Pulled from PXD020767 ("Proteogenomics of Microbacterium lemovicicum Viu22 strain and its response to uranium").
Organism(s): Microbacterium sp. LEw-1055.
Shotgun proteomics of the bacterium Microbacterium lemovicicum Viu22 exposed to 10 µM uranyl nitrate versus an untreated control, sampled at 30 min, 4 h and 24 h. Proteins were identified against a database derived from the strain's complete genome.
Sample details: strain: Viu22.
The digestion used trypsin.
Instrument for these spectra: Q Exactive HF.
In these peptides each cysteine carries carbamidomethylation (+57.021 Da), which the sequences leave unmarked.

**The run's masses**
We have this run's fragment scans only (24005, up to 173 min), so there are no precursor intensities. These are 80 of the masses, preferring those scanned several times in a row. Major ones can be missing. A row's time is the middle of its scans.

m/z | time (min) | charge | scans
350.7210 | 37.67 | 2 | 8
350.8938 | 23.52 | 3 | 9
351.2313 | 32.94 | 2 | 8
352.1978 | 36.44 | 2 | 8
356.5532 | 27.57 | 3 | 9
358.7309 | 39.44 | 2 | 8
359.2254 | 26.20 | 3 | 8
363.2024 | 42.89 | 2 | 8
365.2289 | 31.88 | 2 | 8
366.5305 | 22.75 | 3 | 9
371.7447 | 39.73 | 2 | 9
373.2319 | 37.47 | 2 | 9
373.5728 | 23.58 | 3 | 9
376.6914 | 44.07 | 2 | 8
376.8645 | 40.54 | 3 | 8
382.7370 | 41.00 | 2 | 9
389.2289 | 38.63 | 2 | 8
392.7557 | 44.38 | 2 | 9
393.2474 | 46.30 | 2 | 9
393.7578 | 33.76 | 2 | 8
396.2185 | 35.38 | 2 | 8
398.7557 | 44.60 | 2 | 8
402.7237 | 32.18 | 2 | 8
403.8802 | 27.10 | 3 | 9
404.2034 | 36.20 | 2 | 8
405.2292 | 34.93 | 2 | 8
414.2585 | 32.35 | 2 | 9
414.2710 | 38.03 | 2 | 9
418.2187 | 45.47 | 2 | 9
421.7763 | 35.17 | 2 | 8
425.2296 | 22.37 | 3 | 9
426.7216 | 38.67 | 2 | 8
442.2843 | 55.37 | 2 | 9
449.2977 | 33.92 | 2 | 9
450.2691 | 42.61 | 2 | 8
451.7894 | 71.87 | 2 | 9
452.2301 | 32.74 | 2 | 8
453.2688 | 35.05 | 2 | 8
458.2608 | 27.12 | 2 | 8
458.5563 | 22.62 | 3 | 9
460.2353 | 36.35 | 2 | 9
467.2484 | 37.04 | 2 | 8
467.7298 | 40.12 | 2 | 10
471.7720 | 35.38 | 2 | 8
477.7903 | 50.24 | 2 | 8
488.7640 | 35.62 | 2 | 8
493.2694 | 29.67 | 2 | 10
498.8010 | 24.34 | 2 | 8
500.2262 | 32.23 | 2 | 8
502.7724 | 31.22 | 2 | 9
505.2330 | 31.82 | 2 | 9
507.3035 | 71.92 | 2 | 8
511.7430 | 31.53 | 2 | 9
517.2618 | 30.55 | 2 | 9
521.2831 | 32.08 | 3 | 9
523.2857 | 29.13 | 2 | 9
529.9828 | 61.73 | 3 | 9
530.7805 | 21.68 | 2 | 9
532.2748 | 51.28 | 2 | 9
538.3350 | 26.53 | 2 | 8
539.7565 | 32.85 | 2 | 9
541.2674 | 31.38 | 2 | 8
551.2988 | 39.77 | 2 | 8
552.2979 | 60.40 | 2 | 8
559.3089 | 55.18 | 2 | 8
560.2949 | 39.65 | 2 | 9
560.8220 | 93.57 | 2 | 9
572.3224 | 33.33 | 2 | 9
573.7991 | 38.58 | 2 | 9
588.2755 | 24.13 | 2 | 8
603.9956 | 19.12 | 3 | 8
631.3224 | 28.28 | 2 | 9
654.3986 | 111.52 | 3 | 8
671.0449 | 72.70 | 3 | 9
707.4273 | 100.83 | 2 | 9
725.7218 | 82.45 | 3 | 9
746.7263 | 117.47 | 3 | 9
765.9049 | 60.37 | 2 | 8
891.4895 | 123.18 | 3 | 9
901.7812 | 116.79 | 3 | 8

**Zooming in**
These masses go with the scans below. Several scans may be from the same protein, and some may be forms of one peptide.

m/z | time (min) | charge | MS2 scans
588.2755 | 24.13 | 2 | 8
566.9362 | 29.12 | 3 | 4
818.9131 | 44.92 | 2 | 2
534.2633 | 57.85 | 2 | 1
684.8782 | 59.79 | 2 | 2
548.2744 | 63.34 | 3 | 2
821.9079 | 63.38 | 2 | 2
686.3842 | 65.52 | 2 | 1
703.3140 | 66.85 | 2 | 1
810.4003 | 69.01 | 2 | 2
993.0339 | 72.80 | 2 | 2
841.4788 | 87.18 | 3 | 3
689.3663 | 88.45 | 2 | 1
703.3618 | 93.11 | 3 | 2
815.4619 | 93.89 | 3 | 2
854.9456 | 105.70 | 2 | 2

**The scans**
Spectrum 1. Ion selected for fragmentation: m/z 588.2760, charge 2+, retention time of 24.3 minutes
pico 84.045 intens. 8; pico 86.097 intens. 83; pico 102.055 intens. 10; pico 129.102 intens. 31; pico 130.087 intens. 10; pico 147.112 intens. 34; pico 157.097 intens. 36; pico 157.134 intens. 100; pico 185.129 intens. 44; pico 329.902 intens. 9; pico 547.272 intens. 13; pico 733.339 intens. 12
Marked peaks: 147.112 -> y1 | 547.272 -> y5 | 733.339 -> y7 | 185.129 -> b2 | 129.102 -> y1-H2O | 130.087 -> y1-NH3 | 157.134 -> a2 | 84.045 -> immonium E-H2O | 86.097 -> immonium L/I | 102.055 -> immonium E
Candidates, best first:
- ALEEADGDVEK	90%

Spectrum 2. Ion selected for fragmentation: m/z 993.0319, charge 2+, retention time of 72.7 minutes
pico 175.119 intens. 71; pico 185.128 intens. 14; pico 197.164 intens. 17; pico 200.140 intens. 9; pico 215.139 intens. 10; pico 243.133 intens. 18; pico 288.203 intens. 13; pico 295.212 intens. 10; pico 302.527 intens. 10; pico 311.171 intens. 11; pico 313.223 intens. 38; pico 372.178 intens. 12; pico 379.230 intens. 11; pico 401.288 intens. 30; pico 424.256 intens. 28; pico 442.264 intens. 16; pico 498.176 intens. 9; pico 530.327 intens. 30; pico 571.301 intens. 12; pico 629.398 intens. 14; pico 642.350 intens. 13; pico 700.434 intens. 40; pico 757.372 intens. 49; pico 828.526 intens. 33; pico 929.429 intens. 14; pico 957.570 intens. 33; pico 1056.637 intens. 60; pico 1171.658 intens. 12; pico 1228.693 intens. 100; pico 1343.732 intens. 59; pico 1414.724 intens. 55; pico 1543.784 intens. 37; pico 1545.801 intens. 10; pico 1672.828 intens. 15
Marked peaks: 175.119 -> y1 | 288.203 -> y2 | 401.288 -> y3 | 530.327 -> y4 | 629.398 -> y5 | 700.434 -> y6 | 828.526 -> y7 | 957.570 -> y8 | 1056.637 -> y9 | 1171.658 -> y10 | 1228.693 -> y11 | 1343.732 -> y12 | 1543.784 -> y14 | 1672.828 -> y15 | 200.140 -> b2 | 313.223 -> b3 | 442.264 -> b4 | 571.301 -> b5 | 642.350 -> b6 | 757.372 -> b7 | 929.429 -> b9 | 295.212 -> b3-H2O | 424.256 -> b4-H2O | 185.128 -> internal AL | 215.139 -> internal LE-CO | 243.133 -> internal LE | 372.178 -> internal LEE
Candidates, best first:
- KALEEADGDVEKAVEILR	98%

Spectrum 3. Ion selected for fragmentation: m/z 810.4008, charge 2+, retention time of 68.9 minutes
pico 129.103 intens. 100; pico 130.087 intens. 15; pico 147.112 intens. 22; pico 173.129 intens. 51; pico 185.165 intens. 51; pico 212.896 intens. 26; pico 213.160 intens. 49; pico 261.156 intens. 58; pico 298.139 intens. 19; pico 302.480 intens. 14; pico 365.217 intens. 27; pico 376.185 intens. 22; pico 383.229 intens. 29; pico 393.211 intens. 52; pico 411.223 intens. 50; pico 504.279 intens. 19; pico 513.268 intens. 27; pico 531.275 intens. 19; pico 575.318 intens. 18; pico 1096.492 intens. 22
Marked peaks: 147.112 -> y1 | 261.156 -> y2 | 376.185 -> y3 | 504.279 -> y4 | 575.318 -> y5 | 1096.492 -> y9 | 298.139 -> b3 | 411.223 -> b4 | 129.103 -> y1-H2O | 130.087 -> y1-NH3 | 393.211 -> b4-H2O | 383.229 -> a4
Candidates, best first:
- (-17.03)-QVSLLDQDYAKDNK	99%

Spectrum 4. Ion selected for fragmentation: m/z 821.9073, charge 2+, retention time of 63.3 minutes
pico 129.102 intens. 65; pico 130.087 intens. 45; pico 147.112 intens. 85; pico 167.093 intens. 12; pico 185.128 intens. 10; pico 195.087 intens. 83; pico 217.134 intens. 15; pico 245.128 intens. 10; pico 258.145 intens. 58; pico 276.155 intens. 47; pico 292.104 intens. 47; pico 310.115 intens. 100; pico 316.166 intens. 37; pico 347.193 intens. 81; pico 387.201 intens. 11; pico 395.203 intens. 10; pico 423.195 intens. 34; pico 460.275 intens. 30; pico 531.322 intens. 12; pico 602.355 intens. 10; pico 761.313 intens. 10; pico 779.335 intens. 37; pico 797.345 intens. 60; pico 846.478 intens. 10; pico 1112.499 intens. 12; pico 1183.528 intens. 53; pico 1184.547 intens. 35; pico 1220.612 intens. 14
Marked peaks: 147.112 -> y1 | 276.155 -> y2 | 347.193 -> y3 | 460.275 -> y4 | 531.322 -> y5 | 602.355 -> y6 | 846.478 -> y8 | 1220.612 -> y12 | 195.087 -> b2 | 310.115 -> b3 | 423.195 -> b4 | 797.345 -> b8 | 1112.499 -> b11 | 1183.528 -> b12 | 129.102 -> y1-H2O | 130.087 -> y1-NH3 | 258.145 -> y2-H2O | 292.104 -> b3-H2O | 779.335 -> b8-H2O | 167.093 -> a2 | 395.203 -> a4 | 185.128 -> internal AI | 217.134 -> internal PF-CO | 245.128 -> internal PF | 316.166 -> internal PFA | 387.201 -> internal PFAA
Candidates, best first:
- HGDLTEGSPFAAIAEK	99%

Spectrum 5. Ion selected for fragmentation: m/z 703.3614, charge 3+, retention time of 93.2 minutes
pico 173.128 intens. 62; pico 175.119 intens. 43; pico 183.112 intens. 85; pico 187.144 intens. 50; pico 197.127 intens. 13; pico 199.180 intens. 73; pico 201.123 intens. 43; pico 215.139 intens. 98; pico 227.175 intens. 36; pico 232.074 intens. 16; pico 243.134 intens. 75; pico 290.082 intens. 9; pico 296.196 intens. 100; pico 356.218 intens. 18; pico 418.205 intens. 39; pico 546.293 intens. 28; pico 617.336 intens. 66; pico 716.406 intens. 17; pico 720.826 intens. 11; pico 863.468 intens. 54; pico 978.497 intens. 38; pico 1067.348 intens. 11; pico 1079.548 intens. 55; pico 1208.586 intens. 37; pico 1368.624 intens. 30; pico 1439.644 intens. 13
Marked peaks: 175.119 -> y1 | 418.205 -> y3 | 546.293 -> y4 | 617.336 -> y5 | 716.406 -> y6 | 863.468 -> y7 | 978.497 -> y8 | 1079.548 -> y9 | 1208.586 -> y10 | 1368.624 -> y11 | 1439.644 -> y12 | 201.123 -> b2 | 183.112 -> b2-H2O | 296.196 -> b3-H2O | 173.128 -> a2 | 187.144 -> internal TL-CO | 197.127 -> internal TL-H2O | 199.180 -> internal LI-CO | 215.139 -> internal TL | 227.175 -> internal LI | 232.074 -> internal AC | 243.134 -> internal IE | 290.082 -> internal CE | 356.218 -> internal LIE
Candidates, best first:
- VTLIELACETDFVAKNER	50%
- VTLLELACETDFVAKNER	50%

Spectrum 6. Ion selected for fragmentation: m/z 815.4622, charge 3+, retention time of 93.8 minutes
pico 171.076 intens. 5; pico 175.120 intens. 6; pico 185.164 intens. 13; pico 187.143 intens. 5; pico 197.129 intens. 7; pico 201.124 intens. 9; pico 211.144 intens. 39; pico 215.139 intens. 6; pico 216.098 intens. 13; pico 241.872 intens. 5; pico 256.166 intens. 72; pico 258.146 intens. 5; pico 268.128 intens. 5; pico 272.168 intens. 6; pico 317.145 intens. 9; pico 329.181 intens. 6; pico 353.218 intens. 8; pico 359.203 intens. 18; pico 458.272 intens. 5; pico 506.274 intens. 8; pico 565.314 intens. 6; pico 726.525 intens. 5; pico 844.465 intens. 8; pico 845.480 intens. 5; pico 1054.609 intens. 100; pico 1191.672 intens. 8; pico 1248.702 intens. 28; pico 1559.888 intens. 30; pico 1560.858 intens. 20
Marked peaks: 175.120 -> y1 | 272.168 -> y2 | 359.203 -> y3 | 458.272 -> y4 | 844.465 -> y8 | 1054.609 -> y10 | 1191.672 -> y11 | 1248.702 -> y12 | 1559.888 -> y15 | 256.166 -> b3 | 187.143 -> internal IT-CO | 197.129 -> internal IT-H2O | 201.124 -> internal LS | 211.144 -> internal PI | 215.139 -> internal IT | 216.098 -> internal SGA | 317.145 -> internal TSGA | 329.181 -> internal SGAL | 506.274 -> internal PTLGH
Candidates, best first:
- VGVITSGALSPTLGHPIAMALVSPR	90%

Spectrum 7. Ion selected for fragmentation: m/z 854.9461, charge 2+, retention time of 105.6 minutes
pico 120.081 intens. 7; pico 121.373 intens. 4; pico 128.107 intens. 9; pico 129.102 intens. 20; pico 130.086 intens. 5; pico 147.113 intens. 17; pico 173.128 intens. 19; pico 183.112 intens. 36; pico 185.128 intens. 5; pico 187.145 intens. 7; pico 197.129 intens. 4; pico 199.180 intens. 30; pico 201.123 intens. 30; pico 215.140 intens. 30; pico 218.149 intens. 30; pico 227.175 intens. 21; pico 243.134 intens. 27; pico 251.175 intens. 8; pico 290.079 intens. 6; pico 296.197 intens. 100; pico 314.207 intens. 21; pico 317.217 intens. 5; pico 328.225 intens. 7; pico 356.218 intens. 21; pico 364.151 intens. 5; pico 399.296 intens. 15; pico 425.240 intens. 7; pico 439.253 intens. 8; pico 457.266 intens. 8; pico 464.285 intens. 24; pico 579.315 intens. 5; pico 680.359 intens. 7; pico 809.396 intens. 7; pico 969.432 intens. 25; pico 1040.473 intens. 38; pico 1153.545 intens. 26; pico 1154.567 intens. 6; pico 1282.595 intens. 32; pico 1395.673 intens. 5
Marked peaks: 147.113 -> y1 | 218.149 -> y2 | 317.217 -> y3 | 464.285 -> y4 | 579.315 -> y5 | 680.359 -> y6 | 809.396 -> y7 | 969.432 -> y8 | 1040.473 -> y9 | 1153.545 -> y10 | 1282.595 -> y11 | 1395.673 -> y12 | 201.123 -> b2 | 314.207 -> b3 | 129.102 -> y1-H2O | 130.086 -> y1-NH3 | 183.112 -> b2-H2O | 296.197 -> b3-H2O | 173.128 -> a2 | 185.128 -> internal LA | 187.145 -> internal TL-CO | 197.129 -> internal TL-H2O | 199.180 -> internal LI-CO | 215.140 -> internal TL | 227.175 -> internal LI | 243.134 -> internal IE | 290.079 -> internal CE | 328.225 -> internal TLI | 356.218 -> internal LIE | 364.151 -> internal TDF | 457.266 -> internal TLIE | 120.081 -> immonium F
Candidates, best first:
- VTLIELACETDFVAK	50%
- VTLLELACETDFVAK	50%

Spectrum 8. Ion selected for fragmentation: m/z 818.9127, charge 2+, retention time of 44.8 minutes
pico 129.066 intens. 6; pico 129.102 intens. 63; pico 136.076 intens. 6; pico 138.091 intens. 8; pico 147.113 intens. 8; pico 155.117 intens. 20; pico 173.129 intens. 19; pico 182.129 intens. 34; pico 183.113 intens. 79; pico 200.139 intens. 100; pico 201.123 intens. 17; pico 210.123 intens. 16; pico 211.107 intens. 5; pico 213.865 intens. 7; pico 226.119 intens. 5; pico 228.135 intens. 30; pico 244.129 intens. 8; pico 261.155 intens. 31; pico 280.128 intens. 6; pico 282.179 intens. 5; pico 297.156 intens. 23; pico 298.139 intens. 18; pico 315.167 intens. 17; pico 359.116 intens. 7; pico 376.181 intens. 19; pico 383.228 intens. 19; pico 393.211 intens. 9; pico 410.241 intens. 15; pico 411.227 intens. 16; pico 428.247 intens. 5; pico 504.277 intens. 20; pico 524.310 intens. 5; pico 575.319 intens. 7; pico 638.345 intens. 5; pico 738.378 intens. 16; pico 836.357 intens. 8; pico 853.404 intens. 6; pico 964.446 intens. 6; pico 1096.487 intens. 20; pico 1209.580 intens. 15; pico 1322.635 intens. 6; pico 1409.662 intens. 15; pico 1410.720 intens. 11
Relative to scan 3, the neutral mass is about 17.02 Da heavier. The peaks in common include that scan's y1, y2, y3, y4, y5 and y9. Moved by the same mass: scan 3's b3 to 315.167, b4 to 428.247.
Marked peaks: 147.113 -> y1 | 261.155 -> y2 | 376.181 -> y3 | 504.277 -> y4 | 575.319 -> y5 | 738.378 -> y6 | 853.404 -> y7 | 1096.487 -> y9 | 1209.580 -> y10 | 1322.635 -> y11 | 228.135 -> b2 | 315.167 -> b3 | 428.247 -> b4 | 129.102 -> y1-H2O | 244.129 -> y2-NH3 | 964.446 -> y8-NH3 | 210.123 -> b2-H2O | 211.107 -> b2-NH3 | 297.156 -> b3-H2O | 298.139 -> b3-NH3 | 410.241 -> b4-H2O | 411.227 -> b4-NH3 | 524.310 -> b5-NH3 | 638.345 -> b6-H2O | 200.139 -> a2 | 173.129 -> internal SL-CO | 183.113 -> internal SL-H2O | 201.123 -> internal SL | 359.116 -> internal DQD | 136.076 -> immonium Y
Candidates, best first:
- QVSLLDQDYAKDNK	99%

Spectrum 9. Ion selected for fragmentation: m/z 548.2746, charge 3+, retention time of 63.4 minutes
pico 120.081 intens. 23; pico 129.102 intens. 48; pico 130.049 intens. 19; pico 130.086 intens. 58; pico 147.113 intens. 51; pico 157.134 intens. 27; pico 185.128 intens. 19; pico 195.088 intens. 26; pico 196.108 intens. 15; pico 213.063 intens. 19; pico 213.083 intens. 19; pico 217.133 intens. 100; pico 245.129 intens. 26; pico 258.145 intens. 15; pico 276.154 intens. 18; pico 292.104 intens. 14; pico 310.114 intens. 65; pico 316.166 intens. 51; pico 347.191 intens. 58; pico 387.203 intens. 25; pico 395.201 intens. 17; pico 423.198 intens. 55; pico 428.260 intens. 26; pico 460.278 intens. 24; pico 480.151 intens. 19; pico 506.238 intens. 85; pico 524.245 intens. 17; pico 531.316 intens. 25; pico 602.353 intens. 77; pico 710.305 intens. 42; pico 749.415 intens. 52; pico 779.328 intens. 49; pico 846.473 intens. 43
Same neutral mass as scan 4, in a different charge state and at about the same time. The peaks in common include that scan's b4, y1, y2, y3, y4, y5, y6 and y8.
Marked peaks: 147.113 -> y1 | 276.154 -> y2 | 347.191 -> y3 | 460.278 -> y4 | 531.316 -> y5 | 602.353 -> y6 | 749.415 -> y7 | 846.473 -> y8 | 195.088 -> b2 | 310.114 -> b3 | 423.198 -> b4 | 524.245 -> b5 | 710.305 -> b7 | 129.102 -> y1-H2O | 130.086 -> y1-NH3 | 258.145 -> y2-H2O | 292.104 -> b3-H2O | 506.238 -> b5-H2O | 779.328 -> b8-H2O | 395.201 -> a4 | 157.134 -> internal AI-CO | 185.128 -> internal AI | 217.133 -> internal PF-CO | 245.129 -> internal PF | 316.166 -> internal PFA | 387.203 -> internal PFAA | 120.081 -> immonium F
Candidates, best first:
- HGDLTEGSPFAAIAEK	99%

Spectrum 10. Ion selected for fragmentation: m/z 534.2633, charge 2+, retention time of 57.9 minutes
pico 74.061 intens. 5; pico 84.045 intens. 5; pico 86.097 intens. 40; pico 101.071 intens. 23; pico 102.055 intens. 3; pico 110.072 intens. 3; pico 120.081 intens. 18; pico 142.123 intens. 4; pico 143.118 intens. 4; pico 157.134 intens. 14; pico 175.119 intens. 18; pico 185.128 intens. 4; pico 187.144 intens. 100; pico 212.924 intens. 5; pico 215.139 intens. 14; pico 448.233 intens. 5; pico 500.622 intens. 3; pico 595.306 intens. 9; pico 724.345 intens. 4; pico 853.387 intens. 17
Marked peaks: 175.119 -> y1 | 448.233 -> y4 | 595.306 -> y5 | 724.345 -> y6 | 853.387 -> y7 | 215.139 -> b2 | 74.061 -> a1 | 187.144 -> a2 | 84.045 -> immonium E-H2O | 86.097 -> immonium L/I | 102.055 -> immonium E | 120.081 -> immonium F
Candidates, best first:
- TIEEFAAMR	99%

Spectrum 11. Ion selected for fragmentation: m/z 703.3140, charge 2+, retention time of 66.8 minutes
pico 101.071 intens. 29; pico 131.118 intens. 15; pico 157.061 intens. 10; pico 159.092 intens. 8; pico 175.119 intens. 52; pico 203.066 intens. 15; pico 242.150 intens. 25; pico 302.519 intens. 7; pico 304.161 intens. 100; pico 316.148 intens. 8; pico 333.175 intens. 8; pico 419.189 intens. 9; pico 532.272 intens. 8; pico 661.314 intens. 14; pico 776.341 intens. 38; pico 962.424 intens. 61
Marked peaks: 175.119 -> y1 | 304.161 -> y2 | 419.189 -> y3 | 532.272 -> y4 | 661.314 -> y5 | 776.341 -> y6 | 962.424 -> y7 | 203.066 -> b2 | 316.148 -> b3 | 242.150 -> internal LQ | 101.071 -> immonium Q | 159.092 -> immonium W
Candidates, best first:
- SDLQWDEIDER	99%

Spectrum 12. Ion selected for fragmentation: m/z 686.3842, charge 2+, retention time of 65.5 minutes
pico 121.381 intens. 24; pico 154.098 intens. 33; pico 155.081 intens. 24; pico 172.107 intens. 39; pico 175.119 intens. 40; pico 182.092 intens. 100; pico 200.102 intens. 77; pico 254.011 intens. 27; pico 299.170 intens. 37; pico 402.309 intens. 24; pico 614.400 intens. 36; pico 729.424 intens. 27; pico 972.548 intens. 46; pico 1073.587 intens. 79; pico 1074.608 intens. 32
Marked peaks: 175.119 -> y1 | 614.400 -> y6 | 729.424 -> y7 | 972.548 -> y10 | 1073.587 -> y11 | 200.102 -> b2 | 299.170 -> b3 | 182.092 -> b2-H2O | 172.107 -> a2
Candidates, best first:
- QAVTGSVDVAGVLR	90%

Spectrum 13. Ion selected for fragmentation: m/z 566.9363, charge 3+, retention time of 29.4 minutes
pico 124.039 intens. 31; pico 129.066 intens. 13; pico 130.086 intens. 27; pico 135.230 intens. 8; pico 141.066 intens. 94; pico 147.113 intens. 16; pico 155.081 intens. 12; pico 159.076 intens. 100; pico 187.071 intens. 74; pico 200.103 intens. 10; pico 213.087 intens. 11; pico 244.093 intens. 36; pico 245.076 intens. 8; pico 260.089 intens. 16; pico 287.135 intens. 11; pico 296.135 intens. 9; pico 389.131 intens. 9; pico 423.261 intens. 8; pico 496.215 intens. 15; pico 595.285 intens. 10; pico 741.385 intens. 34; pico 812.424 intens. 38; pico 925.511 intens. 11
Marked peaks: 147.113 -> y1 | 741.385 -> y7 | 812.424 -> y8 | 925.511 -> y9 | 187.071 -> b2 | 244.093 -> b3 | 130.086 -> y1-NH3 | 159.076 -> a2 | 129.066 -> internal GA | 200.103 -> internal GAA | 245.076 -> internal DE | 260.089 -> internal SGD | 287.135 -> internal GAAS | 296.135 -> internal SAH | 389.131 -> internal SGDE
Candidates, best first:
- GEGAASGDELASAHEAVK	90%

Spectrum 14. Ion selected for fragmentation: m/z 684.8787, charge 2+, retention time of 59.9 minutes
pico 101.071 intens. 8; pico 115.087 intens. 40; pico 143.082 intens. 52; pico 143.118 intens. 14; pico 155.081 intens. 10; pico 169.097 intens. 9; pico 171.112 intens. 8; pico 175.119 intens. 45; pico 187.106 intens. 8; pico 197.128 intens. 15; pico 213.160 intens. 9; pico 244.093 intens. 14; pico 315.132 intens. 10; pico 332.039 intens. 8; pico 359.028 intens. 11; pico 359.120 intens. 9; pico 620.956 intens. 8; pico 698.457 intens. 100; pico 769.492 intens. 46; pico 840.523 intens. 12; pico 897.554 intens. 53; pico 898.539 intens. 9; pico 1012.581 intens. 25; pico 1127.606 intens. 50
Marked peaks: 175.119 -> y1 | 698.457 -> y6 | 769.492 -> y7 | 840.523 -> y8 | 897.554 -> y9 | 1012.581 -> y10 | 1127.606 -> y11 | 143.082 -> b2 | 115.087 -> a2 | 143.118 -> internal AV-CO | 169.097 -> internal AP | 171.112 -> internal AV | 213.160 -> internal VI | 244.093 -> internal DGA | 315.132 -> internal DGAA | 359.120 -> internal DDGA
Candidates, best first:
- AAVDDGAAPTVILR	99%

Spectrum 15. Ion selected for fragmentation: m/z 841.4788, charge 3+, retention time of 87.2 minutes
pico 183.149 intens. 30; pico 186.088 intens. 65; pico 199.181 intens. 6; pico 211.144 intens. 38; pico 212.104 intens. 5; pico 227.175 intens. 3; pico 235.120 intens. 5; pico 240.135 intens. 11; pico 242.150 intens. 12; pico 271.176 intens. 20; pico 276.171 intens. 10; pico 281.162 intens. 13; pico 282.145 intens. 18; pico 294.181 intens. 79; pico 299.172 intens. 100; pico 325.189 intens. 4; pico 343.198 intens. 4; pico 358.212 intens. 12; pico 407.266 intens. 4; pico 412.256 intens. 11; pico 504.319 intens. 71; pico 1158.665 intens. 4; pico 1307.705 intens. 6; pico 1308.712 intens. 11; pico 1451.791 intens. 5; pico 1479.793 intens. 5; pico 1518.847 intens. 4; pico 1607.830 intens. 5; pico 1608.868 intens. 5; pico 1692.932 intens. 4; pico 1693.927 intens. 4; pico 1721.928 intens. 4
Marked peaks: 294.181 -> y2 | 407.266 -> y3 | 504.319 -> y4 | 186.088 -> b2 | 299.172 -> b3 | 412.256 -> b4 | 276.171 -> y2-H2O | 281.162 -> b3-H2O | 282.145 -> b3-NH3 | 271.176 -> a3 | 183.149 -> internal PL-CO | 199.181 -> internal LL-CO | 211.144 -> internal PL | 227.175 -> internal LL | 235.120 -> internal PH | 242.150 -> internal LQ | 325.189 -> internal LQT-H2O | 343.198 -> internal LQT | 358.212 -> internal PIF
Candidates, best first:
- NALLQTAPHYVRPLETTIPIFK	90%

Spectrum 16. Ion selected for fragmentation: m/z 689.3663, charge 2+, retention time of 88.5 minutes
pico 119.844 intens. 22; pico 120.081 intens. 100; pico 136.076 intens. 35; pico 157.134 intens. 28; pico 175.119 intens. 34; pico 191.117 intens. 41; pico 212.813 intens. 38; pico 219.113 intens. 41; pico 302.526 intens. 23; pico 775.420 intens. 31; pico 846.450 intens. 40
Marked peaks: 175.119 -> y1 | 775.420 -> y7 | 846.450 -> y8 | 219.113 -> b2 | 191.117 -> a2 | 120.081 -> immonium F
Candidates, best first:
- FAEALAMVEVAAR	90%

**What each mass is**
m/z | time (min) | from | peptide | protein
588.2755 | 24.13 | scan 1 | ALEEADGDVEK | tsf
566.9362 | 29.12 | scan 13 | GEGAASGDELASAHEAVK | -
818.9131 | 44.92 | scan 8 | QVSLLDQDYAKDNK | tsf
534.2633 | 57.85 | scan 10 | TIEEFAAMR | -
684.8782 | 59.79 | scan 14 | AAVDDGAAPTVILR | -
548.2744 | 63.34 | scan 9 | HGDLTEGSPFAAIAEK | -
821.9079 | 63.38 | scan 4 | HGDLTEGSPFAAIAEK | -
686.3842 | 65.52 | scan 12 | QAVTGSVDVAGVLR | -
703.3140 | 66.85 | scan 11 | SDLQWDEIDER | -
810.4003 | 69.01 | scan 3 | (-17.03)-QVSLLDQDYAKDNK | tsf
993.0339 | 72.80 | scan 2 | KALEEADGDVEKAVEILR | tsf
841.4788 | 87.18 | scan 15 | NALLQTAPHYVRPLETTIPIFK | -
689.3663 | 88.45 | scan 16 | FAEALAMVEVAAR | -
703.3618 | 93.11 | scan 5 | VTLIELACETDFVAKNER (I or L uncertain) | tsf
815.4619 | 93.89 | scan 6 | VGVITSGALSPTLGHPIAMALVSPR | -
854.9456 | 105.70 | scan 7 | VTLIELACETDFVAK (I or L uncertain) | tsf

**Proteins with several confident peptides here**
- Scans 1, 2, 3, 5, 7 and 8: 5 peptides of Elongation factor Ts (tsf, A0A4Y3QPW3, Microbacterium testaceum). These scans cover residues 25-42, 71-88 and 238-251 of its 275 residues.